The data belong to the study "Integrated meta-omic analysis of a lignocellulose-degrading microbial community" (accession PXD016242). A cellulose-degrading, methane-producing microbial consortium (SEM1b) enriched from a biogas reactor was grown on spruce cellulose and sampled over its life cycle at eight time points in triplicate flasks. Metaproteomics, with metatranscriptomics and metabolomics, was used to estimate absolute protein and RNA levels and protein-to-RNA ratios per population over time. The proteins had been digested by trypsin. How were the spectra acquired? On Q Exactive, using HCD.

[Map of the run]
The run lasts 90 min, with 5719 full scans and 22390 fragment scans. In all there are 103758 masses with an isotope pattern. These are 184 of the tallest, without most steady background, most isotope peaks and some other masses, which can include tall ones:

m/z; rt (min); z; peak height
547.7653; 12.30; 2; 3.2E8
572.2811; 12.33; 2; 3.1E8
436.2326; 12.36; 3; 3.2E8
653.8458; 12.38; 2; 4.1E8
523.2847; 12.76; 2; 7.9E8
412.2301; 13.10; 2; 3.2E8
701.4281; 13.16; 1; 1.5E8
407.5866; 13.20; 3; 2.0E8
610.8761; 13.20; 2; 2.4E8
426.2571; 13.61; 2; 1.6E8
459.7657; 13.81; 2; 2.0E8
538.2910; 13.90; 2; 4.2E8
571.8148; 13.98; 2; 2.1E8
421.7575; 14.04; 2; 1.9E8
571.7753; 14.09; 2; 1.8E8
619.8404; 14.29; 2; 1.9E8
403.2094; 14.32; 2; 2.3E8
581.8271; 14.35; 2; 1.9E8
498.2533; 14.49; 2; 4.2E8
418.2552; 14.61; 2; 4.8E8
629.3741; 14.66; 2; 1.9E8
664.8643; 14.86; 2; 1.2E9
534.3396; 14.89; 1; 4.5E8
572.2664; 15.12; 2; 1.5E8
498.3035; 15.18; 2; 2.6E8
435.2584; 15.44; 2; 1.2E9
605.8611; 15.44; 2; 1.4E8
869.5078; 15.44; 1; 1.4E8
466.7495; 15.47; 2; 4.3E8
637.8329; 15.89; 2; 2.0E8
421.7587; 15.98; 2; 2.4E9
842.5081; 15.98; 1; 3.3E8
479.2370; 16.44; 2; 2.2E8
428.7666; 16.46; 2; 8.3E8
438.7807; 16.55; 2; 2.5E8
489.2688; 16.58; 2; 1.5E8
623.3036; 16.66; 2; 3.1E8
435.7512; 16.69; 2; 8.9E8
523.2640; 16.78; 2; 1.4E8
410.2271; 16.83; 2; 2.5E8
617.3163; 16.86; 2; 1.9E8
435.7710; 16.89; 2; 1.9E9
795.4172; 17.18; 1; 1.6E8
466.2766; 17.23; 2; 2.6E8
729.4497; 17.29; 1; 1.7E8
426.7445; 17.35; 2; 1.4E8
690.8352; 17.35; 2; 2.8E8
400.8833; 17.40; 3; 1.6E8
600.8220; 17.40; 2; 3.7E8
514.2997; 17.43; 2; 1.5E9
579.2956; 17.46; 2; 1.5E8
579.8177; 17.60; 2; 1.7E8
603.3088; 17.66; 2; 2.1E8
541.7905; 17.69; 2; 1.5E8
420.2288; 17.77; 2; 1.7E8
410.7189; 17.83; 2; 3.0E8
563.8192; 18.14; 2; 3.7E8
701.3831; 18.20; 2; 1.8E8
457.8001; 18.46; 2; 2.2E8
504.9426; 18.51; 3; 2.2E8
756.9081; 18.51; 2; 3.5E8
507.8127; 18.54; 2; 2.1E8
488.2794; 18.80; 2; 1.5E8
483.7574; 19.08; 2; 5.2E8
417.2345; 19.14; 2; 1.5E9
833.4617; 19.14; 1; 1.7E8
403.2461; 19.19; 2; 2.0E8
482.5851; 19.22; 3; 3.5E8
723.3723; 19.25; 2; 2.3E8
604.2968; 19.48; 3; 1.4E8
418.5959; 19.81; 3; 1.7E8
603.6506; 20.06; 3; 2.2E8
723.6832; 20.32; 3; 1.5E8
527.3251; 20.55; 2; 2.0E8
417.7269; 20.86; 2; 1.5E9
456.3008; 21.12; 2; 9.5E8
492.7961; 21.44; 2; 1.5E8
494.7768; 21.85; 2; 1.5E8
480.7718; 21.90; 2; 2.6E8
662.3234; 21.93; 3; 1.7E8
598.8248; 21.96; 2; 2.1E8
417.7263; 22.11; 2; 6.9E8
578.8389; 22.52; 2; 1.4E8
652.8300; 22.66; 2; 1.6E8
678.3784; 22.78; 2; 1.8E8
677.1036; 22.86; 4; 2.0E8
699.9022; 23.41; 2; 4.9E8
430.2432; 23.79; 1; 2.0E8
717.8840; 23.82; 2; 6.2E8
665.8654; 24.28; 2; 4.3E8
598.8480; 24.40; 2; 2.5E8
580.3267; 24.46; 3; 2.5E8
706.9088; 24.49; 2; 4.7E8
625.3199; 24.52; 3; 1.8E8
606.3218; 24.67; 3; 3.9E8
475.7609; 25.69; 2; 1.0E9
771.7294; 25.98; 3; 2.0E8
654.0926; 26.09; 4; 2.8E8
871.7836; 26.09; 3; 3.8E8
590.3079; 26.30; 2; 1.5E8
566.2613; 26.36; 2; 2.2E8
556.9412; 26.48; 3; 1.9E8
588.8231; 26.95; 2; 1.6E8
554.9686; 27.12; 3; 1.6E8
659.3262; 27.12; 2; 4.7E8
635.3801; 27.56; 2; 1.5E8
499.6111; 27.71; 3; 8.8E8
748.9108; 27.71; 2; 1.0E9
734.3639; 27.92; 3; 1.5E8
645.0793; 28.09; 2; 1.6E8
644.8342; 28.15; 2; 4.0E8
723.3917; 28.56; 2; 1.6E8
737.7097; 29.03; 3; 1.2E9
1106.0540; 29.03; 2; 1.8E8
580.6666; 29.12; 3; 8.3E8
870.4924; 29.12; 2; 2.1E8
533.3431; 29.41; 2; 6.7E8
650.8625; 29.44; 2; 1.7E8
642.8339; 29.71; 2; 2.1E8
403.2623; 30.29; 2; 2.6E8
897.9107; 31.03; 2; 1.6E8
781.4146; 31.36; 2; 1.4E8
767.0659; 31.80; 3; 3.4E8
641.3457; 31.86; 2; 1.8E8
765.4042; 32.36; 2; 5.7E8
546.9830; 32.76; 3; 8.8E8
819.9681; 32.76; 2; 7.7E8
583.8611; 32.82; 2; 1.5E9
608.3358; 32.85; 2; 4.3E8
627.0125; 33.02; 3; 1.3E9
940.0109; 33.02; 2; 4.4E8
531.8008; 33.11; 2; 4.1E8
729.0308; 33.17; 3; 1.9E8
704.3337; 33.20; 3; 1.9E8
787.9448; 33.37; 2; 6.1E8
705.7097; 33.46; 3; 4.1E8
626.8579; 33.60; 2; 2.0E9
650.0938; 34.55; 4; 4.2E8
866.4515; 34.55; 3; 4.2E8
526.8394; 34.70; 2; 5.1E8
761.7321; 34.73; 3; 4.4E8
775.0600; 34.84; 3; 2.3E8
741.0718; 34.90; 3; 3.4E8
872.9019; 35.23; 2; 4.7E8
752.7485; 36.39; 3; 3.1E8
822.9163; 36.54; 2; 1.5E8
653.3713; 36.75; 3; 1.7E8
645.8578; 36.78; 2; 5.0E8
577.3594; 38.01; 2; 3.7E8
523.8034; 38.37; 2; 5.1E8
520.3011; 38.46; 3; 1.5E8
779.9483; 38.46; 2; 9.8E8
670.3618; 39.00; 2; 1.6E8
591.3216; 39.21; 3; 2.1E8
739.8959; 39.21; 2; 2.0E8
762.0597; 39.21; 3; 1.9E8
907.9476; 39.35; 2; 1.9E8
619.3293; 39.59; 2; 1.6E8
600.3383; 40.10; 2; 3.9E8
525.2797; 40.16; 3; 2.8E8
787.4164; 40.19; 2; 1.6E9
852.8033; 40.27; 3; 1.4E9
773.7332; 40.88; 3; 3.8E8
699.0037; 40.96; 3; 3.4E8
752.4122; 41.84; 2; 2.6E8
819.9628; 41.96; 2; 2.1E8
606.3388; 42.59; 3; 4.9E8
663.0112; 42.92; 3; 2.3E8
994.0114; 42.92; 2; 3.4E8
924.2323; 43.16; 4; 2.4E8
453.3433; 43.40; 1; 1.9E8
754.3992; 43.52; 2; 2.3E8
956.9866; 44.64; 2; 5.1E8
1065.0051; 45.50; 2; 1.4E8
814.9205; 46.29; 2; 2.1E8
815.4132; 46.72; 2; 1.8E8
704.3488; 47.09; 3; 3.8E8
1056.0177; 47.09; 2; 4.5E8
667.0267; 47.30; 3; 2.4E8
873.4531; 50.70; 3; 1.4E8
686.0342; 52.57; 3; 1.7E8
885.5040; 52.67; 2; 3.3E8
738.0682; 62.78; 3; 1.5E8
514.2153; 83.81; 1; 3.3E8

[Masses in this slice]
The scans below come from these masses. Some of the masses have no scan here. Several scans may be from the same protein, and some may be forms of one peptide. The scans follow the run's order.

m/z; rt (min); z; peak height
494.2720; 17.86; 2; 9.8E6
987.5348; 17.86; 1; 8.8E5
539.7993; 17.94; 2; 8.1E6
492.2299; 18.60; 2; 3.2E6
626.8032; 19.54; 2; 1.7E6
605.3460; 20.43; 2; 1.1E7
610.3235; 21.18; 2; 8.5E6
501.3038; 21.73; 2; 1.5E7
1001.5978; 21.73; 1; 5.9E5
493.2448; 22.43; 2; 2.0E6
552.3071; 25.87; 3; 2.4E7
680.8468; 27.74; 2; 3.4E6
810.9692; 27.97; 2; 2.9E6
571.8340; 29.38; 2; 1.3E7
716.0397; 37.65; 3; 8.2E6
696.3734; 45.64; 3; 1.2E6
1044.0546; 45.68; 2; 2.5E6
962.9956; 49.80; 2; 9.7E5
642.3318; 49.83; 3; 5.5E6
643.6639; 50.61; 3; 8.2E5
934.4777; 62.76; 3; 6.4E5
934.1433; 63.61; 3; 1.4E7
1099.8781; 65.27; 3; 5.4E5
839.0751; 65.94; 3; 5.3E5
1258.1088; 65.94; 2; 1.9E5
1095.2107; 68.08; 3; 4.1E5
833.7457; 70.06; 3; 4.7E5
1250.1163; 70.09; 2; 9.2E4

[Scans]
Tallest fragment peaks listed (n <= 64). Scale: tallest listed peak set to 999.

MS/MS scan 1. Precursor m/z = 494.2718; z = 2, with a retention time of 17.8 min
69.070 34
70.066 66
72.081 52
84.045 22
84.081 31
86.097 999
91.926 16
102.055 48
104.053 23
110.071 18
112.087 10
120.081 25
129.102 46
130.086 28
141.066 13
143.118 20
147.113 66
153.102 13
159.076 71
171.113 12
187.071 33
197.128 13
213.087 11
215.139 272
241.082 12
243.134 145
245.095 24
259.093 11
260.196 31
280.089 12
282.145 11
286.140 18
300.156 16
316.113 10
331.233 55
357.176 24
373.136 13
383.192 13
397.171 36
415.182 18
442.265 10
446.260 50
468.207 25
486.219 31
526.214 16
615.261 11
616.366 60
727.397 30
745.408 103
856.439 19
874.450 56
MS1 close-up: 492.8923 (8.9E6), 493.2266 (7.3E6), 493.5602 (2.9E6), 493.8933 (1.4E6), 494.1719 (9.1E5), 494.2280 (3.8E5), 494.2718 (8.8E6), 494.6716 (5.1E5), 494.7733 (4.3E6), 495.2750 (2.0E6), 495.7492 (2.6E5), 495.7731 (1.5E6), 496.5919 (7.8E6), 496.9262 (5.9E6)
Proposed peptides:
1. IEEGIDALK 99%
From: Carboxyl transferase (Cthe_0699, A3DDA5, Acetivibrio thermocellus)
Peak annotations: 84.045 imm(E-H2O) | 84.081 imm(K-NH3) | 86.097 imm(L/I) | 102.055 imm(E) | 129.102 y1-H2O | 130.086 y1-NH3 | 143.118 internal GI-CO | 147.113 y1 | 159.076 internal EG-CO | 171.113 internal GI | 187.071 internal EG | 215.139 a2 | 241.082 internal EE-H2O | 243.134 b2 | 259.093 internal EE | 260.196 y2 | 282.145 internal EGI-H2O | 286.140 internal GID | 300.156 internal EGI | 316.113 internal EEG | 331.233 y3 | 357.176 internal GIDA | 415.182 internal EGID | 446.260 y4 | 616.366 y6 | 727.397 y7-H2O | 745.408 y7 | 856.439 y8-H2O | 874.450 y8

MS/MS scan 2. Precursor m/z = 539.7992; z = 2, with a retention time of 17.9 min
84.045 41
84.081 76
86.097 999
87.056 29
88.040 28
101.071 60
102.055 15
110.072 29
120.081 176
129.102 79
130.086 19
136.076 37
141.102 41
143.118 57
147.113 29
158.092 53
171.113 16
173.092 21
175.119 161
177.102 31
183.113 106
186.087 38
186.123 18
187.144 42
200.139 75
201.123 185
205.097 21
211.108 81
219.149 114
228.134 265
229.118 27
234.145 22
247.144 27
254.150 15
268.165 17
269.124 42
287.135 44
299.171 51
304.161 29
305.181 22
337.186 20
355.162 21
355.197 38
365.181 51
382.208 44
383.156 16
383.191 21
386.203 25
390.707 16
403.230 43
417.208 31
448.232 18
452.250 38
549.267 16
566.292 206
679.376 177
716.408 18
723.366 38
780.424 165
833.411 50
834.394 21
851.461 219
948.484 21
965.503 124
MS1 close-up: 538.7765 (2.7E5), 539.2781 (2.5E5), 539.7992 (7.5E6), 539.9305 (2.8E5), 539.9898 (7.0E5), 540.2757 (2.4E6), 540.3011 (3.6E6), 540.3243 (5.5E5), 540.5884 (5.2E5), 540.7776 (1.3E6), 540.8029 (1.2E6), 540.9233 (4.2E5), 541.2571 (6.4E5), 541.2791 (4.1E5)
Proposed peptides:
1. INATIYVER 99%
From: GTPase Era (era, B5Y7V1, Coprothermobacter proteolyticus)
Peak annotations: 84.045 imm(E-H2O) | 86.097 imm(L/I) | 87.056 imm(N) | 102.055 imm(E) | 136.076 imm(Y) | 158.092 y1-NH3 | 173.092 internal AT | 175.119 y1 | 186.087 internal NA | 200.139 a2 | 201.123 internal VE-CO | 211.108 b2-NH3 | 228.134 b2 | 229.118 internal VE | 287.135 y2-NH3 | 299.171 b3 | 304.161 y2 | 382.208 b4-H2O | 383.191 b4-NH3 | 386.203 y3-NH3 | 403.230 y3 | 549.267 y4-NH3 | 566.292 y4 | 679.376 y5 | 780.424 y6 | 851.461 y7 | 948.484 y8-NH3 | 965.503 y8

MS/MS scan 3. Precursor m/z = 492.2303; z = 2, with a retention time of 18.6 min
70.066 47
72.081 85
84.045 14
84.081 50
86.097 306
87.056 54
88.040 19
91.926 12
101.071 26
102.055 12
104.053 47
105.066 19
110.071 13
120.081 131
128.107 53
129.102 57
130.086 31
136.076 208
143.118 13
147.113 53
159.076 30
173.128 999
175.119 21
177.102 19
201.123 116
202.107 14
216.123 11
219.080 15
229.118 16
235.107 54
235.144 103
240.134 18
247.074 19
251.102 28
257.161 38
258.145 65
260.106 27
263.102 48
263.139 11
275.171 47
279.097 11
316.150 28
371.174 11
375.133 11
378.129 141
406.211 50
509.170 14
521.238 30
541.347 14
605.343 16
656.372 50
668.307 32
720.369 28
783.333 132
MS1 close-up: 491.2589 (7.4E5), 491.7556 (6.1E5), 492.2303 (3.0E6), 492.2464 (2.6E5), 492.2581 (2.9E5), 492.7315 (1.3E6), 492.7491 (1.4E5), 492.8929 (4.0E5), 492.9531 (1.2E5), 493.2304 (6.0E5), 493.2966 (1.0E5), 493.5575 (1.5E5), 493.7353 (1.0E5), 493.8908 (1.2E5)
Proposed peptides:
1. SIDFDMQK 99%
From: Carboxyl transferase (Cthe_0699, A3DDA5, Acetivibrio thermocellus)
Peak annotations: 84.045 imm(Q-NH3) | 84.081 imm(K-NH3) | 86.097 imm(L/I) | 88.040 imm(D) | 101.071 imm(Q) | 104.053 imm(M) | 120.081 imm(F) | 129.102 y1-H2O | 130.086 y1-NH3 | 147.113 y1 | 173.128 a2 | 201.123 b2 | 219.080 internal DM-CO | 229.118 internal ID | 235.107 internal DF-CO | 247.074 internal DM | 257.161 y2-H2O | 258.145 y2-NH3 | 260.106 internal MQ | 263.102 internal DF | 275.171 y2 | 316.150 b3 | 375.133 internal DMQ | 378.129 internal DFD | 406.211 y3 | 509.170 internal DFDM | 521.238 y4 | 668.307 y5 | 783.333 y6

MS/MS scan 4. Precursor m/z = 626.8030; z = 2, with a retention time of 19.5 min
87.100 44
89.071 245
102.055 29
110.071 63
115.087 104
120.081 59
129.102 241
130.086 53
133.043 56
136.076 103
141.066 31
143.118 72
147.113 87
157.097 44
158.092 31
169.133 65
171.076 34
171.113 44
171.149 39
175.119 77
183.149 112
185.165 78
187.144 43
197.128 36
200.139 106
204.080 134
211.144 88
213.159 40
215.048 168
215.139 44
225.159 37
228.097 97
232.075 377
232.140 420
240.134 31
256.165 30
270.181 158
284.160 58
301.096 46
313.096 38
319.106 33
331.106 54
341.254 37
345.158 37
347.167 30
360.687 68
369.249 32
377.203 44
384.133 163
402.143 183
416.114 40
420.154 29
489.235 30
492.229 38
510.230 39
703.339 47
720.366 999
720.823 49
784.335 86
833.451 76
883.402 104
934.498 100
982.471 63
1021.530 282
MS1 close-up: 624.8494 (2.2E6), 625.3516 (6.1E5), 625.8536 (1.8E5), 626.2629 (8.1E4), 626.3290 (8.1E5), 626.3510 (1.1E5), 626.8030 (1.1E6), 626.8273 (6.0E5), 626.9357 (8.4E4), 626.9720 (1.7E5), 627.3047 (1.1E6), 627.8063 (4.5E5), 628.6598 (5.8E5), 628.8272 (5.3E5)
Proposed peptides:
1. AC(+57.02)STIPLYDGR 99%
From: Coenzyme F420 hydrogenase subunit alpha (frhA, P19496, Methanothermobacter thermautotrophicus)
Peak annotations: 133.043 imm(C(cam)) | 136.076 imm(Y) | 158.092 y1-NH3 | 175.119 y1 | 183.149 internal IP-CO | 187.144 internal TI-CO | 197.128 internal TI-H2O | 204.080 a2 | 211.144 internal IP | 215.139 internal TI | 232.075 b2 | 232.140 y2 | 301.096 b3-H2O | 319.106 b3 | 347.167 y3 | 360.687 y6++ | 402.143 b4-H2O | 420.154 b4 | 489.235 internal PLYD | 510.230 y4 | 703.339 y6-NH3 | 720.366 y6 | 833.451 y7 | 934.498 y8 | 1021.530 y9
Another precursor seems to contribute: VGIVVYEDTEK, 2+, precursor 626.33. Ions: 147.113 y1 | 157.097 b2 | 270.181 b3 | 369.249 b4 | 377.203 y3 | 492.229 y4 | 784.335 y6 | 883.402 y7 | 982.471 y8

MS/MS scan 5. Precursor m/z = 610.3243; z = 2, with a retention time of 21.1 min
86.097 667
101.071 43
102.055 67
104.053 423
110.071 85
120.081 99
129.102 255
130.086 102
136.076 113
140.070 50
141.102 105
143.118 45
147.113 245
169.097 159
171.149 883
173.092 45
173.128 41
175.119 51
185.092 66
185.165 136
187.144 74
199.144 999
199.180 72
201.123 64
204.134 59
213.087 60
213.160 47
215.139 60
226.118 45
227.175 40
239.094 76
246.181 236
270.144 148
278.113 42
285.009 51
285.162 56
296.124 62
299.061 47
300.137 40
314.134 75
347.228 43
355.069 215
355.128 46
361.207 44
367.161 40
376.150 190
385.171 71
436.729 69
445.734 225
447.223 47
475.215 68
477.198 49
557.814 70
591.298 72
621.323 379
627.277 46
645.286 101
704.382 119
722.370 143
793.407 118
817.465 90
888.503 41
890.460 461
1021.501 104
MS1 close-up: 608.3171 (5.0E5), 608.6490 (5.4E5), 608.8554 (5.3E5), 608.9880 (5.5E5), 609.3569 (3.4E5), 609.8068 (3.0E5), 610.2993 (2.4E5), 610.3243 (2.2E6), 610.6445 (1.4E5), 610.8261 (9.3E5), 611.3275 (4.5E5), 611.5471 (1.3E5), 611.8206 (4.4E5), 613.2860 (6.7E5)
Proposed peptides:
1. ETTALIEDSIK 99%
From: Methyl-accepting chemotaxis sensory transducer (Cthe_1498, A3DFJ7, Acetivibrio thermocellus)
Peak annotations: 86.097 imm(L/I) | 102.055 a1 | 129.102 y1-H2O | 130.086 y1-NH3 | 147.113 y1 | 213.087 b2-H2O | 314.134 b3-H2O | 347.228 y3 | 385.171 b4-H2O | 591.298 y5 | 704.382 y6 | 817.465 y7 | 888.503 y8

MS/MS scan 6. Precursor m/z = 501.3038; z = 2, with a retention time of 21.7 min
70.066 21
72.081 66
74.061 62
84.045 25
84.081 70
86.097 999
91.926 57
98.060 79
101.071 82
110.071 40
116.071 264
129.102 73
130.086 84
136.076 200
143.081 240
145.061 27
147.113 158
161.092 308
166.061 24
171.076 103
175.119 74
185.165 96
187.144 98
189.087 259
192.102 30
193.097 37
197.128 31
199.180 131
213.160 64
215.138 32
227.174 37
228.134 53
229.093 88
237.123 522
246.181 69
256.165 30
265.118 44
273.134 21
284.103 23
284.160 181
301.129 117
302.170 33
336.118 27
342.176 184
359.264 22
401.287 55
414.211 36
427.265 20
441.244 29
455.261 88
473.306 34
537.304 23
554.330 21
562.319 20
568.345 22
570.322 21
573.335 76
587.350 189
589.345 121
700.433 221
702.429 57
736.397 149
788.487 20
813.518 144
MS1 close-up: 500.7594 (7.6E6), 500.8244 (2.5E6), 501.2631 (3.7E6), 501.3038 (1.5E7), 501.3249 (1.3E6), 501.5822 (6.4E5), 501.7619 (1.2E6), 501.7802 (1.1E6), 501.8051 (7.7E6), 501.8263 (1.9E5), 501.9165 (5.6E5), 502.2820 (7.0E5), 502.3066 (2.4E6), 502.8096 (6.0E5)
Proposed peptides:
1. STLINNLVK 99%
From: GTPase Era (era, B5Y7V1, Coprothermobacter proteolyticus)
Peak annotations: 72.081 imm(V) | 74.061 imm(T) | 84.081 imm(K-NH3) | 86.097 imm(L/I) | 129.102 y1-H2O | 130.086 y1-NH3 | 147.113 y1 | 161.092 a2 | 171.076 b2-H2O | 185.165 internal LV-CO | 187.144 internal TL-CO | 189.087 b2 | 197.128 internal TL-H2O | 199.180 internal LI-CO | 213.160 internal LV | 215.138 internal TL | 227.174 internal LI | 228.134 internal IN | 229.093 internal NN | 246.181 y2 | 284.160 b3-H2O | 302.170 b3 | 342.176 internal INN | 359.264 y3 | 441.244 internal NNLV | 455.261 internal LINN | 473.306 y4 | 570.322 y5-NH3 | 587.350 y5 | 700.433 y6 | 813.518 y7

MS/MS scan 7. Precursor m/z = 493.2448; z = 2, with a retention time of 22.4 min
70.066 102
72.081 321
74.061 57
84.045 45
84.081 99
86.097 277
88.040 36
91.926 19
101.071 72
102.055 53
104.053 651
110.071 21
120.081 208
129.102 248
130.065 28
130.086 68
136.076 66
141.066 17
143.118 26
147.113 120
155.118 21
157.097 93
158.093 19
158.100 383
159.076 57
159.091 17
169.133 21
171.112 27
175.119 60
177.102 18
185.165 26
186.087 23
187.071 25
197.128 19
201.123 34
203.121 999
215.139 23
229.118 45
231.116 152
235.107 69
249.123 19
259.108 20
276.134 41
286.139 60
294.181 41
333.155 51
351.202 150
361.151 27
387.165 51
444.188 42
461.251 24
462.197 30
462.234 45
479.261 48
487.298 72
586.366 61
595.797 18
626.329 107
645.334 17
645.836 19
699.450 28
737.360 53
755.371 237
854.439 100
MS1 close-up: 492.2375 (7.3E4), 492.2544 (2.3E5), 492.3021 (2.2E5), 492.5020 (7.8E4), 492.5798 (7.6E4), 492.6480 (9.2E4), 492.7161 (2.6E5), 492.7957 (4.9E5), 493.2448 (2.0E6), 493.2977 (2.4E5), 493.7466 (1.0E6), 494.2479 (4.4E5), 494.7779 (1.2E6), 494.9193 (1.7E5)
Proposed peptides:
1. MVEFQGFK 99%
From: Coenzyme F420 hydrogenase subunit alpha (frhA, P19496, Methanothermobacter thermautotrophicus)
Peak annotations: 72.081 imm(V) | 84.045 imm(E-H2O) | 84.081 imm(K-NH3) | 101.071 imm(Q) | 102.055 imm(E) | 104.053 imm(M) | 120.081 imm(F) | 129.102 y1-H2O | 130.086 y1-NH3 | 147.113 y1 | 158.093 internal QG-CO | 186.087 internal QG | 201.123 internal VE-CO | 203.121 a2 | 229.118 internal VE | 231.116 b2 | 276.134 internal FQ | 294.181 y2 | 333.155 internal FQG | 351.202 y3 | 461.251 y4-H2O | 462.197 internal EFQG | 462.234 y4-NH3 | 479.261 y4 | 626.329 y5 | 737.360 y6-H2O | 755.371 y6 | 854.439 y7

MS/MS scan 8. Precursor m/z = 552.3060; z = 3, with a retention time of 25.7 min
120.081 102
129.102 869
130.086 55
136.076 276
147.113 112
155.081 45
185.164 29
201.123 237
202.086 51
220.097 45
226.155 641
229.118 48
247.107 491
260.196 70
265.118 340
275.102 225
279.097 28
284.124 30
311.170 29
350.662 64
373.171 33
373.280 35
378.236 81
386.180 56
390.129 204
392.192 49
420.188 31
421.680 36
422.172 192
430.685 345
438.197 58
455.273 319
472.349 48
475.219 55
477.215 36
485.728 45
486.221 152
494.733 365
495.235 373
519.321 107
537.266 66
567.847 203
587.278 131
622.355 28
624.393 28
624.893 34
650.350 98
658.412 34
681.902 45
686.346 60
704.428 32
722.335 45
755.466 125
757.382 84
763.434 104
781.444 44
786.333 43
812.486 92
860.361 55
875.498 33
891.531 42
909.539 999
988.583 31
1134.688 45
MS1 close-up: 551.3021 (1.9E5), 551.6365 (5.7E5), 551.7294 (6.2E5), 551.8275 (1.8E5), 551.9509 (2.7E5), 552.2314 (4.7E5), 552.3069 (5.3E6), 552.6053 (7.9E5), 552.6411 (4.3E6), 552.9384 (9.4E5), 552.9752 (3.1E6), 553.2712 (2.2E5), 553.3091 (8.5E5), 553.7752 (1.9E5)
Proposed peptides: no confident match

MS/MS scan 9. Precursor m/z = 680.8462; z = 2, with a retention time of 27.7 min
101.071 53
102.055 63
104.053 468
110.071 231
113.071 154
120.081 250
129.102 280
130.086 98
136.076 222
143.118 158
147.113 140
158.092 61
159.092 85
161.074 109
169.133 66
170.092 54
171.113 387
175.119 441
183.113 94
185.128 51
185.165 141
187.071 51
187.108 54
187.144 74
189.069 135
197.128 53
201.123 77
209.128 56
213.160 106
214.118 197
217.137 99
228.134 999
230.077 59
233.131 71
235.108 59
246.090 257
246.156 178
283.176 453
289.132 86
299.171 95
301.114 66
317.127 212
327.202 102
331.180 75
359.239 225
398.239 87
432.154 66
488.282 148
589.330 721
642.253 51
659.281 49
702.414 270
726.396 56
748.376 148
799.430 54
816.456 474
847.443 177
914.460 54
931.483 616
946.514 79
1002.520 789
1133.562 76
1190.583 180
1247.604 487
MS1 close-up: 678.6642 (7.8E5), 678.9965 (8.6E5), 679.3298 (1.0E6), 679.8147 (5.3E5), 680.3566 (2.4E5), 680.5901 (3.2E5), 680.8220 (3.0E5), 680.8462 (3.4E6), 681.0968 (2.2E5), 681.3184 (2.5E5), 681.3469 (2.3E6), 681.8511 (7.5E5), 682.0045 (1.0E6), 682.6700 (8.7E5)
Proposed peptides:
1. IGGMADNITELAR 99%
From: Coenzyme F420 hydrogenase subunit alpha (frhA, P19496, Methanothermobacter thermautotrophicus)
Peak annotations: 102.055 imm(E) | 104.053 imm(M) | 143.118 a2 | 158.092 y1-NH3 | 161.074 internal GM-CO | 171.113 b2 | 175.119 y1 | 185.128 internal LA | 187.071 internal AD | 189.069 internal GM | 228.134 b3 | 230.077 internal DN | 246.090 internal GGM | 246.156 y2 | 301.114 internal ADN | 317.127 internal GGMA | 359.239 y3 | 432.154 internal MADN | 488.282 y4 | 589.330 y5 | 642.253 b7-NH3 | 659.281 b7 | 702.414 y6 | 799.430 y7-NH3 | 816.456 y7 | 914.460 y8-NH3 | 931.483 y8 | 1002.520 y9 | 1133.562 y10 | 1190.583 y11 | 1247.604 y12

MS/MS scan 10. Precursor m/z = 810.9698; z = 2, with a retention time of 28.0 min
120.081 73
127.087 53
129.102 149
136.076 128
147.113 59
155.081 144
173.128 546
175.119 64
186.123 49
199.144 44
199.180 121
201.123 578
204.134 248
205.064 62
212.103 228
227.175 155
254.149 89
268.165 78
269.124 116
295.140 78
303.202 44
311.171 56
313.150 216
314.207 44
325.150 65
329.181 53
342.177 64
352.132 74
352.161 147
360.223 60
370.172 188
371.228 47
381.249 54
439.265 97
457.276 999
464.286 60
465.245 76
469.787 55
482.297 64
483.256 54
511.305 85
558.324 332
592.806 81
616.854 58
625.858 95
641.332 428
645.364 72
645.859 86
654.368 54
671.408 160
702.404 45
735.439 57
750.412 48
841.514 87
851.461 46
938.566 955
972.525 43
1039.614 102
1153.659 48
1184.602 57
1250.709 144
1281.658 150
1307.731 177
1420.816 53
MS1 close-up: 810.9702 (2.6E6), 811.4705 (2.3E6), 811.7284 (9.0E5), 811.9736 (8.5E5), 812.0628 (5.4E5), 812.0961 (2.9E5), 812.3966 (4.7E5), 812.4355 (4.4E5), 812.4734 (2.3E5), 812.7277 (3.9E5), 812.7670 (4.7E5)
Proposed peptides:
1. TVIGPNTPGIITPGVGK 99%
From: Succinate--CoA ligase [ADP-forming] subunit alpha (sucD, A0A842YSC4, Methanothermobacter thermautotrophicus)
Peak annotations: 127.087 internal GP-CO | 129.102 y1-H2O | 147.113 y1 | 155.081 internal GP | 173.128 a2 | 186.123 y2-H2O | 199.180 internal II-CO | 201.123 b2 | 204.134 y2 | 212.103 internal PN | 227.175 internal II | 254.149 internal PGV | 268.165 internal IGP | 269.124 internal GPN | 295.140 internal PNT-H2O | 303.202 y3 | 311.171 internal PGVG | 313.150 internal PNT | 314.207 b3 | 360.223 y4 | 370.172 internal GPNT | 371.228 b4 | 381.249 internal PGII | 457.276 y5 | 469.787 y10++ | 482.297 internal PGIIT | 511.305 y11-H2O++ | 558.324 y6 | 616.854 y13-H2O++ | 625.858 y13++ | 645.364 y14-H2O++ | 645.859 y14-NH3++ | 654.368 y14++ | 671.408 y7 | 702.404 y15-NH3++ | 841.514 y9 | 938.566 y10 | 1039.614 y11 | 1153.659 y12 | 1250.709 y13 | 1307.731 y14 | 1420.816 y15

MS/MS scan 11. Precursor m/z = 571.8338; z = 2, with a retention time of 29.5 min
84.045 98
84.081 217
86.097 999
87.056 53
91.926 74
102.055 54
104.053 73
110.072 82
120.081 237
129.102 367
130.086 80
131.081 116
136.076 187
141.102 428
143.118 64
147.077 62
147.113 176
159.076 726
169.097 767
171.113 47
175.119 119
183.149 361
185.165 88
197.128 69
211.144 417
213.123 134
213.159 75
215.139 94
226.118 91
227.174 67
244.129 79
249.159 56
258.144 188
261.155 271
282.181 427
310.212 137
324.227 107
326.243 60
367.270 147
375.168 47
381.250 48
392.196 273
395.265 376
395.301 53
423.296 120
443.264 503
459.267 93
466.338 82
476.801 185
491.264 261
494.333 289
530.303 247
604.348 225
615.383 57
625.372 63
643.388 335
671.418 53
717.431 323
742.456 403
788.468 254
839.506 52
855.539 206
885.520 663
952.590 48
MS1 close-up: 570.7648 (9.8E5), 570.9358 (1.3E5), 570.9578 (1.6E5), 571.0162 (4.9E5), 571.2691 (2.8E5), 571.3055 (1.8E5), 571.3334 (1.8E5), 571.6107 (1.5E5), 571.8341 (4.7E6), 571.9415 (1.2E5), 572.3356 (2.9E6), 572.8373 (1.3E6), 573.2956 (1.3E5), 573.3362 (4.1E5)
Proposed peptides:
1. TGVPALLVMNK 99%
From: GTPase Era (era, B5Y7V1, Coprothermobacter proteolyticus)
Peak annotations: 84.081 imm(K-NH3) | 86.097 imm(L/I) | 87.056 imm(N) | 104.053 imm(M) | 129.102 y1-H2O | 130.086 y1-NH3 | 131.081 a2 | 147.113 y1 | 159.076 b2 | 244.129 y2-NH3 | 258.144 b3 | 261.155 y2 | 282.181 internal PAL | 326.243 internal LLV | 375.168 y3-NH3 | 381.250 internal VPAL | 392.196 y3 | 395.265 internal PALL | 443.264 y8++ | 491.264 y4 | 494.333 internal PALLV | 604.348 y5 | 625.372 internal PALLVM | 717.431 y6 | 788.468 y7 | 885.520 y8

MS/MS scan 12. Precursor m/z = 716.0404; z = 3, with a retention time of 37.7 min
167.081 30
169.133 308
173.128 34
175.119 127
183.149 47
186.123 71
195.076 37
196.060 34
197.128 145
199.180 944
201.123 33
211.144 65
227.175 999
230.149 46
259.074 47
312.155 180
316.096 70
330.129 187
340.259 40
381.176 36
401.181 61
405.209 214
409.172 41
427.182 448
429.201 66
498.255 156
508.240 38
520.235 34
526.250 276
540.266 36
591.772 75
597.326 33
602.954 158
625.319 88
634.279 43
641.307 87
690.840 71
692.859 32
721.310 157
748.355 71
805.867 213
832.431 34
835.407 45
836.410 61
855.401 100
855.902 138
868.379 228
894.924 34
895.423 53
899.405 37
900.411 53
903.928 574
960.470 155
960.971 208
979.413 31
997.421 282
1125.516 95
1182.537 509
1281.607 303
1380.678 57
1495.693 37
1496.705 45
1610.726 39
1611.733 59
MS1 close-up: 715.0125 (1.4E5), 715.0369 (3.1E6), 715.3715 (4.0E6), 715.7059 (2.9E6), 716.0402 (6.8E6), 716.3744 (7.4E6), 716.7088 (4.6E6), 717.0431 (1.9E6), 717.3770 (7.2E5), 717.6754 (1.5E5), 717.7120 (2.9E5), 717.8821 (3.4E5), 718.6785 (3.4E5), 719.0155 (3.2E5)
Proposed peptides: no reliable match

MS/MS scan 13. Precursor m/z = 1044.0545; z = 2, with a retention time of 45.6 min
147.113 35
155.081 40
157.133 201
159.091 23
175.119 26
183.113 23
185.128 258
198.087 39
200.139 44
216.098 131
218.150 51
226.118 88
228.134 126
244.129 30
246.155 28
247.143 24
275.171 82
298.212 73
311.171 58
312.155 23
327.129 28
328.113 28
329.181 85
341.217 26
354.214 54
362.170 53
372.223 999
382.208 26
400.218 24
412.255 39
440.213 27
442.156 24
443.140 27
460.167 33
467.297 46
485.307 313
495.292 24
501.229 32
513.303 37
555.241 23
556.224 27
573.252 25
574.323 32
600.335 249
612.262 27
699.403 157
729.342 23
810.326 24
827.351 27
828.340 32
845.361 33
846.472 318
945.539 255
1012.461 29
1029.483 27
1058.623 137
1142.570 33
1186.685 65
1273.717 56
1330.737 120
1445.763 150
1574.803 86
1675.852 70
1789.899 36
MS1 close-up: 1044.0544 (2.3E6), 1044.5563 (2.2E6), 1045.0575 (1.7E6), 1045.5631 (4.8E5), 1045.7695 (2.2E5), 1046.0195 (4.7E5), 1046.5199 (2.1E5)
Proposed peptides:
1. AILNTEDGSQIVFVDLPGAK 99%
From: GTPase Era (era, B5Y7V1, Coprothermobacter proteolyticus)
Peak annotations: 147.113 y1 | 155.081 internal PG | 157.133 a2 | 185.128 b2 | 198.087 internal NT-H2O | 200.139 y2-H2O | 216.098 internal NT | 218.150 y2 | 226.118 internal PGA | 228.134 internal LN | 247.143 internal VF | 275.171 y3 | 298.212 b3 | 311.171 internal LNT-H2O | 329.181 internal LNT | 341.217 internal ILN | 354.214 y4-H2O | 362.170 internal FVD | 372.223 y4 | 412.255 b4 | 460.167 internal NTED | 485.307 y5 | 495.292 b5-H2O | 513.303 b5 | 600.335 y6 | 699.403 y7 | 846.472 y8 | 945.539 y9 | 1012.461 b10-NH3 | 1029.483 b10 | 1058.623 y10 | 1142.570 b11 | 1186.685 y11 | 1273.717 y12 | 1330.737 y13 | 1445.763 y14 | 1574.803 y15 | 1675.852 y16 | 1789.899 y17

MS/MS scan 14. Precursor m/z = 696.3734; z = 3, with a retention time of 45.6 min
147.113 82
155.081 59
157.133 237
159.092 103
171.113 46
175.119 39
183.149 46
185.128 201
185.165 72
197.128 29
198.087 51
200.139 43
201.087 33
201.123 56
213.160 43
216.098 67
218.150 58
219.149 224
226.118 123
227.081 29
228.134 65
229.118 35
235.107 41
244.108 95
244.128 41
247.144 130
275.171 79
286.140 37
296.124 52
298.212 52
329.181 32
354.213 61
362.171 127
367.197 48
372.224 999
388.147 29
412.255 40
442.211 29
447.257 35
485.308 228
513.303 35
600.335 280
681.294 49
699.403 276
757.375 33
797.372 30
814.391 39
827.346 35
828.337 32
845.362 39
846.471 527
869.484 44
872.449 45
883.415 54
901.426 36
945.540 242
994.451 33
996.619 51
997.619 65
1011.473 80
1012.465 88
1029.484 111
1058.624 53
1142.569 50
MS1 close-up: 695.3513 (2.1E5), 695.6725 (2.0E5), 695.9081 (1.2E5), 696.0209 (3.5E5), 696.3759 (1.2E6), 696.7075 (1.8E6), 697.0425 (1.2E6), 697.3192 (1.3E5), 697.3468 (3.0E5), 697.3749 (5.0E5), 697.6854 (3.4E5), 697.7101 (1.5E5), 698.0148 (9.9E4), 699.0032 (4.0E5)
Same neutral mass as scan 13, at another charge and at about the same time. The peaks in common include that scan's y3, y4, y5, y6, y7, y8, y9 and y10.
Proposed peptides:
1. AILNTEDGSQIVFVDLPGAK 99%
From: GTPase Era (era, B5Y7V1, Coprothermobacter proteolyticus)
Peak annotations: 147.113 y1 | 155.081 internal PG | 157.133 a2 | 185.128 b2 | 185.165 internal IV-CO | 198.087 internal NT-H2O | 200.139 y2-H2O | 201.123 y2-NH3 | 213.160 internal IV | 216.098 internal NT | 218.150 y2 | 219.149 internal VF-CO | 226.118 internal PGA | 228.134 internal LN | 229.118 internal DL | 247.144 internal VF | 275.171 y3 | 298.212 b3 | 329.181 internal LNT | 354.213 y4-H2O | 362.171 internal FVD | 372.224 y4 | 388.147 internal DGSQ | 412.255 b4 | 485.308 y5 | 513.303 b5 | 600.335 y6 | 699.403 y7 | 757.375 b7 | 797.372 b8-NH3 | 814.391 b8 | 846.471 y8 | 883.415 b9-H2O | 901.426 b9 | 945.540 y9 | 1011.473 b10-H2O | 1012.465 b10-NH3 | 1029.484 b10 | 1058.624 y10 | 1142.569 b11

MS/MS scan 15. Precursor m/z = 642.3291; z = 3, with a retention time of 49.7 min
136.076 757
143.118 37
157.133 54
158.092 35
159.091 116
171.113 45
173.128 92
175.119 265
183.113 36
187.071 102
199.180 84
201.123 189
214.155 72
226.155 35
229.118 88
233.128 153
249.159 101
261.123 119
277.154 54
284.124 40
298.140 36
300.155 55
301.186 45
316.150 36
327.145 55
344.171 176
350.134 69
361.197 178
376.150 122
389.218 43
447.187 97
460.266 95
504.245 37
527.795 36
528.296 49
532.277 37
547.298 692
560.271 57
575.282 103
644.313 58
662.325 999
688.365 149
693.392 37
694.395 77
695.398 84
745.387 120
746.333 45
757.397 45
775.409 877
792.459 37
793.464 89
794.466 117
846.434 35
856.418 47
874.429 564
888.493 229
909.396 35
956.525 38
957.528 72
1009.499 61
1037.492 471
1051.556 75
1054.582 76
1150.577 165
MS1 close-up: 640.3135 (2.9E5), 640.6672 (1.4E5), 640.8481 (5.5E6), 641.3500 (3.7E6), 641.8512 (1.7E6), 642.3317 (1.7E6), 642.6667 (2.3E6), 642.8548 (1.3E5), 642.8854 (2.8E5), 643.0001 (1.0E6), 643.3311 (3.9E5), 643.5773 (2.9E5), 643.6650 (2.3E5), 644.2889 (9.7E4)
Proposed peptides:
1. KPYDALGEYLLDSVWR 99%
From: GTPase Era (era, B5Y7V1, Coprothermobacter proteolyticus)
Peak annotations: 136.076 imm(Y) | 143.118 internal LG-CO | 158.092 y1-NH3 | 159.091 imm(W) | 171.113 internal LG | 175.119 y1 | 187.071 internal DA | 201.123 internal LD-CO | 226.155 b2 | 229.118 internal LD | 233.128 internal PY-CO | 249.159 internal YL-CO | 261.123 internal PY | 277.154 internal YL | 298.140 internal LDS-H2O | 300.155 internal DAL | 316.150 internal LDS | 344.171 y2-NH3 | 350.134 internal YDA | 361.197 y2 | 376.150 internal PYD | 389.218 b3 | 447.187 internal PYDA | 460.266 y3 | 504.245 b4 | 547.298 y4 | 560.271 internal PYDAL | 575.282 b5 | 644.313 y5-H2O | 662.325 y5 | 688.365 b6 | 745.387 b7 | 757.397 y6-H2O | 775.409 y6 | 846.434 a8 | 856.418 b8-H2O | 874.429 b8 | 888.493 y7 | 1009.499 a9 | 1037.492 b9 | 1051.556 y8 | 1150.577 b10

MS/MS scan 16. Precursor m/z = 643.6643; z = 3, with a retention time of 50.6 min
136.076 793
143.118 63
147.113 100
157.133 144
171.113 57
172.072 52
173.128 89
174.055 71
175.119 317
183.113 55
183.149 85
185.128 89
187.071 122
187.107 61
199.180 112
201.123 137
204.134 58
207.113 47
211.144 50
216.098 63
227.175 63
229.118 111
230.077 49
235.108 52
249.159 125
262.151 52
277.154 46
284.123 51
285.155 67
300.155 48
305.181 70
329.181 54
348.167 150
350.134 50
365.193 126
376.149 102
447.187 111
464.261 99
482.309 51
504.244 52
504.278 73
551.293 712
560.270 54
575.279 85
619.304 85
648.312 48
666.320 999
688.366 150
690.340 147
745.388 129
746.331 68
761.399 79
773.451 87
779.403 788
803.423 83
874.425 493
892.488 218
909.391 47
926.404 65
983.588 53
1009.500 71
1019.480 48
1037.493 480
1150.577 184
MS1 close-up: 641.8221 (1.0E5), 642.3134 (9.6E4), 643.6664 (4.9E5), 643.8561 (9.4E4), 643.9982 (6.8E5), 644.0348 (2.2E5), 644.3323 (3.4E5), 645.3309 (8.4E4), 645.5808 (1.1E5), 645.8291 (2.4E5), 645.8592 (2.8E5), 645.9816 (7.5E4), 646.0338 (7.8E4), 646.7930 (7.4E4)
Relative to scan 15, this peptide measures about 4.01 Da heavier. Shared peaks include that scan's b4, b5, b6, b7, b8, b9, b10 and y1. Shifted by that mass: that scan's y2 to 365.193, y3 to 464.261, y4 to 551.293, y5 to 666.320, y6 to 779.403.
Proposed peptides:
1. KPYDALGEYLLDSVW(+3.99)R 90%
From: GTPase Era (era, B5Y7V1, Coprothermobacter proteolyticus)
Peak annotations: 136.076 imm(Y) | 143.118 internal LG-CO | 157.133 internal AL-CO | 171.113 internal LG | 175.119 y1 | 185.128 internal AL | 187.071 internal DA | 187.107 internal SV | 199.180 internal LL-CO | 201.123 internal LD-CO | 227.175 internal LL | 229.118 internal LD | 249.159 internal YL-CO | 277.154 internal YL | 300.155 internal DAL | 348.167 y2-NH3 | 350.134 internal YDA | 365.193 y2 | 376.149 internal PYD | 447.187 internal PYDA | 464.261 y3 | 504.244 b4 | 551.293 y4 | 560.270 internal PYDAL | 575.279 b5 | 648.312 y5-H2O | 666.320 y5 | 688.366 b6 | 745.388 b7 | 761.399 y6-H2O | 779.403 y6 | 874.425 b8 | 892.488 y7 | 1009.500 a9 | 1019.480 b9-H2O | 1037.493 b9 | 1150.577 b10

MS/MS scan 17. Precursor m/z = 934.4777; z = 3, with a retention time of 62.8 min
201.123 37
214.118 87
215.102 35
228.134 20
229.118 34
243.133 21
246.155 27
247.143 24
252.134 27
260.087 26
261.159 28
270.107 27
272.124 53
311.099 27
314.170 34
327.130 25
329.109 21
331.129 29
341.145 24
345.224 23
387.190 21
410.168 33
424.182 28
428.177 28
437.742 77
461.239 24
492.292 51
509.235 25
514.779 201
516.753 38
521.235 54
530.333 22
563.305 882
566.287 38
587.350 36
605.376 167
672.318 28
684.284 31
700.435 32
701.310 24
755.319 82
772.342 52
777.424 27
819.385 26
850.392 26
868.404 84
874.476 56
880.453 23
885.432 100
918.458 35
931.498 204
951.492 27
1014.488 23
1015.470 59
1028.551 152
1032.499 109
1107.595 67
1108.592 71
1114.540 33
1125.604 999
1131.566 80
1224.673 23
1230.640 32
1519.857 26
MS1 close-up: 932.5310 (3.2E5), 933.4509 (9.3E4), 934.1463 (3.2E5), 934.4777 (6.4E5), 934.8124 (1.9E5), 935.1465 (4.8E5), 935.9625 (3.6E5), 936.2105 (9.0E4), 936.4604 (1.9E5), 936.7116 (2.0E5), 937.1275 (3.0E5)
Proposed peptides:
1. NVGDSDLALFVVDGSSVPPGPGDIFVAR isolated at M+1 99%
From: GTPase Era (era, B5Y7V1, Coprothermobacter proteolyticus)
Peak annotations: 201.123 internal DL-CO | 214.118 b2 | 215.102 internal VD | 229.118 internal DL | 246.155 y2 | 247.143 internal FV | 252.134 internal PPG | 260.087 internal GDS | 261.159 internal LF | 270.107 internal PGD | 272.124 internal VGD | 314.170 internal VVD | 327.130 internal GPGD | 345.224 y3 | 387.190 internal SDLA | 424.182 internal PGPGD | 437.742 y8++ | 461.239 internal FVVD | 492.292 y4 | 514.779 y10++ | 521.235 internal PPGPGD | 563.305 y11++ | 605.376 y5 | 684.284 b7-NH3 | 701.310 b7 | 755.319 b8-NH3 | 772.342 b8 | 777.424 y7 | 868.404 b9-NH3 | 874.476 y8 | 885.432 b9 | 931.498 y9 | 1014.488 b10-H2O | 1015.470 b10-NH3 | 1028.551 y10 | 1032.499 b10 | 1107.595 y11-H2O | 1108.592 y11-H2O M+1 | 1114.540 b11-NH3 | 1125.604 y11 | 1131.566 b11 | 1224.673 y12 | 1230.640 b12

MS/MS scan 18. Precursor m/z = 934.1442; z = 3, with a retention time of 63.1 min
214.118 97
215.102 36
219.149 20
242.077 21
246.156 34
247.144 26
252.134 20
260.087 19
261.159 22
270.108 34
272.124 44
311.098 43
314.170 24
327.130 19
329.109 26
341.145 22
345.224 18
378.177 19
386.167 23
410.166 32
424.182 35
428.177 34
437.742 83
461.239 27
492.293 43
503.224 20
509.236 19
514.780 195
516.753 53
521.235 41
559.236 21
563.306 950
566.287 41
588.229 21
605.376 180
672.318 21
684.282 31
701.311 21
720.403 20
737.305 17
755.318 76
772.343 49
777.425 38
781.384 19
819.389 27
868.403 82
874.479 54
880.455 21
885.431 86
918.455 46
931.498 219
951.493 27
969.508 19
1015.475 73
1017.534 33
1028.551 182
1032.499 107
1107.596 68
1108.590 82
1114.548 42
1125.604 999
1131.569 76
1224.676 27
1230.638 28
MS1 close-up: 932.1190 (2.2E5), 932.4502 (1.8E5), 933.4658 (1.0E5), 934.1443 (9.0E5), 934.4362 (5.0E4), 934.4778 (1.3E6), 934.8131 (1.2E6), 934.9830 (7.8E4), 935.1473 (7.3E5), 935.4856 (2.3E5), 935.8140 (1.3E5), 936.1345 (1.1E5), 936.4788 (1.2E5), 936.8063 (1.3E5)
Proposed peptides:
1. NVGDSDLALFVVDGSSVPPGPGDIFVAR 99%
From: GTPase Era (era, B5Y7V1, Coprothermobacter proteolyticus)
Peak annotations: 214.118 b2 | 215.102 internal VD | 219.149 internal FV-CO | 242.077 internal GDS-H2O | 246.156 y2 | 247.144 internal FV | 252.134 internal PPG | 260.087 internal GDS | 261.159 internal LF | 270.108 internal PGD | 272.124 internal VGD | 314.170 internal VVD | 327.130 internal GPGD | 345.224 y3 | 386.167 b4 | 424.182 internal PGPGD | 437.742 y8++ | 461.239 internal FVVD | 492.293 y4 | 514.780 y10++ | 521.235 internal PPGPGD | 563.306 y11++ | 588.229 b6 | 605.376 y5 | 684.282 b7-NH3 | 701.311 b7 | 720.403 y6 | 755.318 b8-NH3 | 772.343 b8 | 777.425 y7 | 868.403 b9-NH3 | 874.479 y8 | 885.431 b9 | 931.498 y9 | 1015.475 b10-NH3 | 1028.551 y10 | 1032.499 b10 | 1107.596 y11-H2O | 1108.590 y11-H2O M+1 | 1114.548 b11-NH3 | 1125.604 y11 | 1131.569 b11 | 1224.676 y12 | 1230.638 b12

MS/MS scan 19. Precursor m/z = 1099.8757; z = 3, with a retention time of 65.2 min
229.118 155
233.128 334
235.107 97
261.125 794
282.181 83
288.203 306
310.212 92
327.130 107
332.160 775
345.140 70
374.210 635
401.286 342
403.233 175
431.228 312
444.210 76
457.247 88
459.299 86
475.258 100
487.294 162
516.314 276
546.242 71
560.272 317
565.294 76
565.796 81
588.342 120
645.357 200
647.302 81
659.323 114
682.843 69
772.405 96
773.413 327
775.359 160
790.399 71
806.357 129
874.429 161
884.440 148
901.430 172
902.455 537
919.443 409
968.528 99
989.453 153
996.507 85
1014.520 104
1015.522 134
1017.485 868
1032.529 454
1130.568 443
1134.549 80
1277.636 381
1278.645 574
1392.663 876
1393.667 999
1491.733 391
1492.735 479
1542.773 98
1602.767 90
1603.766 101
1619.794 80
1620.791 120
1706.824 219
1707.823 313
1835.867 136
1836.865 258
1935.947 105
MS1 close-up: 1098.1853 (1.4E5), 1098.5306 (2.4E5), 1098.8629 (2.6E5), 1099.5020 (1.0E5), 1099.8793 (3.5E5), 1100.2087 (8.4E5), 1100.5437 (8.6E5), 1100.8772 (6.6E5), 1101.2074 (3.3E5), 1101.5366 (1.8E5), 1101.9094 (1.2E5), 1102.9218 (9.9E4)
Proposed peptides:
1. IM(+15.99)LLTSDEIPYAVESQVDFLDEQEDIIR 99%
From: GTPase Era (era, B5Y7V1, Coprothermobacter proteolyticus)
Peak annotations: 229.118 internal VE | 235.107 internal YA | 261.125 b2 | 288.203 y2 | 310.212 b3-CH4SO | 327.130 internal ESQ-H2O | 332.160 internal PYA | 345.140 internal ESQ | 374.210 b3 | 401.286 y3 | 431.228 internal PYAV | 444.210 internal VESQ | 459.299 a4 | 475.258 internal M(+15.99)LLT | 487.294 b4 | 516.314 y4 | 560.272 internal PYAVE | 588.342 b5 | 645.357 y5 | 647.302 internal PYAVES | 773.413 y6 | 790.399 b7 | 884.440 y7-H2O | 901.430 b8-H2O | 902.455 y7 | 919.443 b8 | 968.528 b9-CH4SO | 1014.520 b9-H2O | 1017.485 y8 | 1032.529 b9 | 1130.568 y9 | 1277.636 y10 | 1278.645 y10 M+1 | 1392.663 y11 | 1393.667 y11 M+1 | 1491.733 y12 | 1492.735 y12 M+1 | 1602.767 y13-NH3 | 1603.766 y13-NH3 M+1 | 1619.794 y13 | 1620.791 y13 M+1 | 1706.824 y14 | 1707.823 y14 M+1 | 1835.867 y15 | 1836.865 y15 M+1

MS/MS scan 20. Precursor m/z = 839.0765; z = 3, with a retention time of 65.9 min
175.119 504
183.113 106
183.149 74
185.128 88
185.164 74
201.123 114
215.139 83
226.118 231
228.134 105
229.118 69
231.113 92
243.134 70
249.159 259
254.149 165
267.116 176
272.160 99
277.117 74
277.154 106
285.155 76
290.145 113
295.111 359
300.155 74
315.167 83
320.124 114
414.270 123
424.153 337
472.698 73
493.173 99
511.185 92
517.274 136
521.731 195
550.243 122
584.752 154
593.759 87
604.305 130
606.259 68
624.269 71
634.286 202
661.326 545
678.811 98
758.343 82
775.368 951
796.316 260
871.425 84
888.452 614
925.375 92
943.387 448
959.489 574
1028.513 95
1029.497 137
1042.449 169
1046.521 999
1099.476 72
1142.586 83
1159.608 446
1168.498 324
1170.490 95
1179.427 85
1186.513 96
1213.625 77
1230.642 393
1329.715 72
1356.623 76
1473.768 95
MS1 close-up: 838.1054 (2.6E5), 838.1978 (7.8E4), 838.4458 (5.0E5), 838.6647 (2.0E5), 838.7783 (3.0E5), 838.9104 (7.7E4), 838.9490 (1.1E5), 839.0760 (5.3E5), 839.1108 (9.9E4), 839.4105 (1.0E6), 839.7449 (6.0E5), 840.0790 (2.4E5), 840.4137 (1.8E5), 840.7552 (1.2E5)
Proposed peptides:
1. M(+15.99)FESLGDFVGSVAISALNGSNLDR 99%
From: GTPase Era (era, B5Y7V1, Coprothermobacter proteolyticus)
Peak annotations: 175.119 y1 | 183.113 internal SL-H2O | 185.128 internal AI | 201.123 internal SL | 228.134 internal LN | 229.118 internal LD | 231.113 b2-CH4SO | 254.149 internal AIS-H2O | 267.116 a2 | 272.160 internal AIS | 277.117 internal FE | 285.155 internal LNG | 290.145 y2 | 295.111 b2 | 315.167 internal SNL | 320.124 internal GDF | 424.153 b3 | 493.173 b4-H2O | 511.185 b4 | 517.274 y4 | 604.305 y5 | 606.259 b5-H2O | 624.269 b5 | 661.326 y6 | 758.343 y7-NH3 | 775.368 y7 | 796.316 b7 | 871.425 y8-NH3 | 888.452 y8 | 925.375 b8-H2O | 943.387 b8 | 959.489 y9 | 1028.513 y10-H2O | 1029.497 y10-NH3 | 1042.449 b9 | 1046.521 y10 | 1099.476 b10 | 1142.586 y11-NH3 | 1159.608 y11 | 1168.498 b11-H2O | 1186.513 b11 | 1213.625 y12-NH3 | 1230.642 y12 | 1329.715 y13 | 1356.623 b13 | 1473.768 y15

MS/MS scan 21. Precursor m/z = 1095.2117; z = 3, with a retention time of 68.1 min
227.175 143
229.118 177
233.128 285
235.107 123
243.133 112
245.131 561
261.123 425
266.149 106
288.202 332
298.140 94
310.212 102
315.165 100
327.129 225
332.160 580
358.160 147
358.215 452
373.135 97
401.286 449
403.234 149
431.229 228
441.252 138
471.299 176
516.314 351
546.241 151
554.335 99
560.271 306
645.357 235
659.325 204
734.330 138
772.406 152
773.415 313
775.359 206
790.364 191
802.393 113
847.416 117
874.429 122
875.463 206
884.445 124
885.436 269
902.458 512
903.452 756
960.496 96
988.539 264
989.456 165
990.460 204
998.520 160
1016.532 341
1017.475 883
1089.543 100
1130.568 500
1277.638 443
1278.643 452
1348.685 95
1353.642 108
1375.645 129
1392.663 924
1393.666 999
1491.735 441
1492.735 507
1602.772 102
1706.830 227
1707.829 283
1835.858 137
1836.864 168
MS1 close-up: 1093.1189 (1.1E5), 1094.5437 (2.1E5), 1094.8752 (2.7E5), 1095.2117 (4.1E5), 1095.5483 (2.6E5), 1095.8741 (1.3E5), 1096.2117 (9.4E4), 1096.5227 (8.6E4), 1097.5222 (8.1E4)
Proposed peptides:
1. IMLLTSDEIPYAVESQVDFLDEQEDIIR isolated at M+2 99%
From: GTPase Era (era, B5Y7V1, Coprothermobacter proteolyticus)
Peak annotations: 227.175 internal LL | 229.118 internal VE | 233.128 internal PY-CO | 235.107 internal YA | 243.133 internal EI | 245.131 b2 | 261.123 internal PY | 288.202 y2 | 315.165 internal SQV | 332.160 internal PYA | 358.160 internal DEI | 358.215 b3 | 373.135 internal DEQ | 401.286 y3 | 431.229 internal PYAV | 471.299 b4 | 516.314 y4 | 554.335 b5-H2O | 560.271 internal PYAVE | 645.357 y5 | 773.415 y6 | 884.445 y7-H2O | 885.436 b8-H2O | 902.458 y7 | 903.452 b8 | 988.539 a9 | 998.520 b9-H2O | 1016.532 b9 | 1017.475 y8 | 1130.568 y9 | 1277.638 y10 | 1278.643 y10 M+1 | 1375.645 y11-NH3 | 1392.663 y11 | 1393.666 y11 M+1 | 1491.735 y12 | 1492.735 y12 M+1 | 1602.772 y13-NH3 | 1706.830 y14 | 1707.829 y14 M+1 | 1835.858 y15 | 1836.864 y15 M+1

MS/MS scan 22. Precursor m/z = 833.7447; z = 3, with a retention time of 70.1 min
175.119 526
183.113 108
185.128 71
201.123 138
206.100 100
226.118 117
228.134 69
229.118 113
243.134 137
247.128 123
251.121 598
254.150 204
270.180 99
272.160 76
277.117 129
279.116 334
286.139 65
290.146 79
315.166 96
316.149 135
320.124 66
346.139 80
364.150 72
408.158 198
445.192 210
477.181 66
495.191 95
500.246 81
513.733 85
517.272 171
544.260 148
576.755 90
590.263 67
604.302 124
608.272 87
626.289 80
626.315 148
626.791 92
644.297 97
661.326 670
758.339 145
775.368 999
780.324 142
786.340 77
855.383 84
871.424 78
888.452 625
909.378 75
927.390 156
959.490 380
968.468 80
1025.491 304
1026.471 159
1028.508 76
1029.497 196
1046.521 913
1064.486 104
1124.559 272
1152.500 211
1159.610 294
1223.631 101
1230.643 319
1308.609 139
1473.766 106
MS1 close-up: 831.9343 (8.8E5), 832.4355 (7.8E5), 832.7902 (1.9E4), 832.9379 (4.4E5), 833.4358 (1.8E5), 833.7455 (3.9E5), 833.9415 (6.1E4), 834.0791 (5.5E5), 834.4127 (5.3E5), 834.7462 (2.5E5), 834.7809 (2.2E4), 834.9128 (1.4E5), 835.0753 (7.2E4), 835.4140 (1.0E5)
Against scan 20, the neutral mass is about 16.00 Da lighter. Recurring here: scan 20's y6, y7, y8, y9, y10, y11, y12 and y15. Moved by the same mass: that scan's b2 to 279.116, b3 to 408.158, b4 to 495.191, b5 to 608.272, b7 to 780.324.
Proposed peptides:
1. MFESLGDFVGSVAISALNGSNLDR 99%
From: GTPase Era (era, B5Y7V1, Coprothermobacter proteolyticus)
Peak annotations: 175.119 y1 | 183.113 internal SL-H2O | 185.128 internal AI | 201.123 internal SL | 228.134 internal LN | 229.118 internal LD | 251.121 a2 | 254.150 internal AIS-H2O | 272.160 internal AIS | 277.117 internal FE | 279.116 b2 | 286.139 internal LGD | 290.146 y2 | 315.166 internal SNL | 320.124 internal GDF | 346.139 internal FES-H2O | 364.150 internal FES | 408.158 b3 | 477.181 b4-H2O | 495.191 b4 | 500.246 y4-NH3 | 517.272 y4 | 590.263 b5-H2O | 604.302 y5 | 608.272 b5 | 644.297 y6-NH3 | 661.326 y6 | 758.339 y7-NH3 | 775.368 y7 | 780.324 b7 | 871.424 y8-NH3 | 888.452 y8 | 909.378 b8-H2O | 927.390 b8 | 959.490 y9 | 1028.508 y10-H2O | 1029.497 y10-NH3 | 1046.521 y10 | 1152.500 b11-H2O | 1159.610 y11 | 1230.643 y12 | 1473.766 y15

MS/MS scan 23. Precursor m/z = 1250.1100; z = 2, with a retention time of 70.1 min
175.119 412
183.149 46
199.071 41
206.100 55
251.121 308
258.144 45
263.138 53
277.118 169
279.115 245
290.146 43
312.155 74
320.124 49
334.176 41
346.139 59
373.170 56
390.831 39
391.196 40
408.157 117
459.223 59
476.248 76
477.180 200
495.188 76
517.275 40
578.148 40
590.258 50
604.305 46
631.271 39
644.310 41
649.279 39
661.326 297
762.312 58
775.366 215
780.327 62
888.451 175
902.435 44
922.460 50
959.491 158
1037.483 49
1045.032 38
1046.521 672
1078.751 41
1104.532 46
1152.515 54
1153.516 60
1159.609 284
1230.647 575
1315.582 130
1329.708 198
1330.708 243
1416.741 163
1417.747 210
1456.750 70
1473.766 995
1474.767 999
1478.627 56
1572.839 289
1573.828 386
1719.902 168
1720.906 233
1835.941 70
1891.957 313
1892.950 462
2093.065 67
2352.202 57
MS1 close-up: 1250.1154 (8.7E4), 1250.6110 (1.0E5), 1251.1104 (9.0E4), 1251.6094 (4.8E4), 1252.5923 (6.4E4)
Same neutral mass as scan 22, in a different charge state and at about the same time. Shared peaks include that scan's y6, y7, y8, y9, y10, y11, y12 and y15.
Proposed peptides:
1. MFESLGDFVGSVAISALNGSNLDR 99%
From: GTPase Era (era, B5Y7V1, Coprothermobacter proteolyticus)
Peak annotations: 175.119 y1 | 251.121 a2 | 258.144 internal SLG | 277.118 internal FE | 279.115 b2 | 290.146 y2 | 320.124 internal GDF | 373.170 internal SLGD | 391.196 internal FVGS | 408.157 b3 | 477.180 b4-H2O | 495.188 b4 | 517.275 y4 | 590.258 b5-H2O | 604.305 y5 | 644.310 y6-NH3 | 661.326 y6 | 762.312 b7-H2O | 775.366 y7 | 780.327 b7 | 888.451 y8 | 959.491 y9 | 1046.521 y10 | 1152.515 b11-H2O | 1153.516 b11-H2O M+1 | 1159.609 y11 | 1230.647 y12 | 1329.708 y13 | 1330.708 y13 M+1 | 1416.741 y14 | 1417.747 y14 M+1 | 1456.750 y15-NH3 | 1473.766 y15 | 1474.767 y15 M+1 | 1572.839 y16 | 1719.902 y17 | 1720.906 y17 M+1 | 1891.957 y19 | 1892.950 y19 M+1

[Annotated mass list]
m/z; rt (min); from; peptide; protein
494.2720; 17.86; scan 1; IEEGIDALK; Carboxyl transferase (A3DDA5)
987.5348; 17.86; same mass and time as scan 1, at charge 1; IEEGIDALK; Carboxyl transferase (A3DDA5)
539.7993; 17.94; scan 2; INATIYVER; era
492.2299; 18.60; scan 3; SIDFDMQK; Carboxyl transferase (A3DDA5)
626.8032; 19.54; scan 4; AC(+57.02)STIPLYDGR; frhA
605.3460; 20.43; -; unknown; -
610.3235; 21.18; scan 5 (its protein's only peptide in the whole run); ETTALIEDSIK; Methyl-accepting chemotaxis sensory transducer (A3DFJ7) (rests on one peptide)
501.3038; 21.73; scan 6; STLINNLVK; era
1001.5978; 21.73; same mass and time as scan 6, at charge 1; STLINNLVK; era
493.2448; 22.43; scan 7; MVEFQGFK; frhA
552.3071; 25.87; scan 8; unknown; -
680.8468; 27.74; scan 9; IGGMADNITELAR; frhA
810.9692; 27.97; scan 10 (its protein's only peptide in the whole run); TVIGPNTPGIITPGVGK; sucD (rests on one peptide)
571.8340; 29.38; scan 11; TGVPALLVMNK; era
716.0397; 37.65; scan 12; unknown; -
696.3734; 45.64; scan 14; AILNTEDGSQIVFVDLPGAK; era
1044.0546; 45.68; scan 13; AILNTEDGSQIVFVDLPGAK; era
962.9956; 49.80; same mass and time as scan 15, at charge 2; KPYDALGEYLLDSVWR; era
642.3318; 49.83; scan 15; KPYDALGEYLLDSVWR; era
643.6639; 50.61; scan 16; KPYDALGEYLLDSVW(+3.99)R; era
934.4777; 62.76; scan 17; NVGDSDLALFVVDGSSVPPGPGDIFVAR isolated at M+1; era
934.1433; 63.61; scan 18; NVGDSDLALFVVDGSSVPPGPGDIFVAR; era
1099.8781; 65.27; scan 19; IM(+15.99)LLTSDEIPYAVESQVDFLDEQEDIIR; era
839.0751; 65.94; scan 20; M(+15.99)FESLGDFVGSVAISALNGSNLDR; era
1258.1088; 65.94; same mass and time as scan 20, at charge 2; M(+15.99)FESLGDFVGSVAISALNGSNLDR; era
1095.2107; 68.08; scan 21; IMLLTSDEIPYAVESQVDFLDEQEDIIR isolated at M+2; era
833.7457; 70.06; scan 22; MFESLGDFVGSVAISALNGSNLDR; era
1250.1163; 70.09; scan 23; MFESLGDFVGSVAISALNGSNLDR; era

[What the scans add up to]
- Scans 1 and 3: 2 peptides of Carboxyl transferase (Cthe_0699, A3DDA5, Acetivibrio thermocellus). These scans cover residues 61-68 and 135-143 of its 516 residues.
- Scans 2, 6, 11, 13, 14, 15, 16, 17, 18, 19, 20, 21, 22 and 23: 8 peptides of GTPase Era (era, B5Y7V1, Coprothermobacter proteolyticus). These scans cover residues 21-29, 48-111, 116-126, 141-164 and 202-238 of its 299 residues.
- Scans 4, 7 and 9: 3 peptides of Coenzyme F420 hydrogenase subunit alpha (frhA, P19496, Methanothermobacter thermautotrophicus). These scans cover residues 156-168, 245-255 and 265-272 of its 405 residues.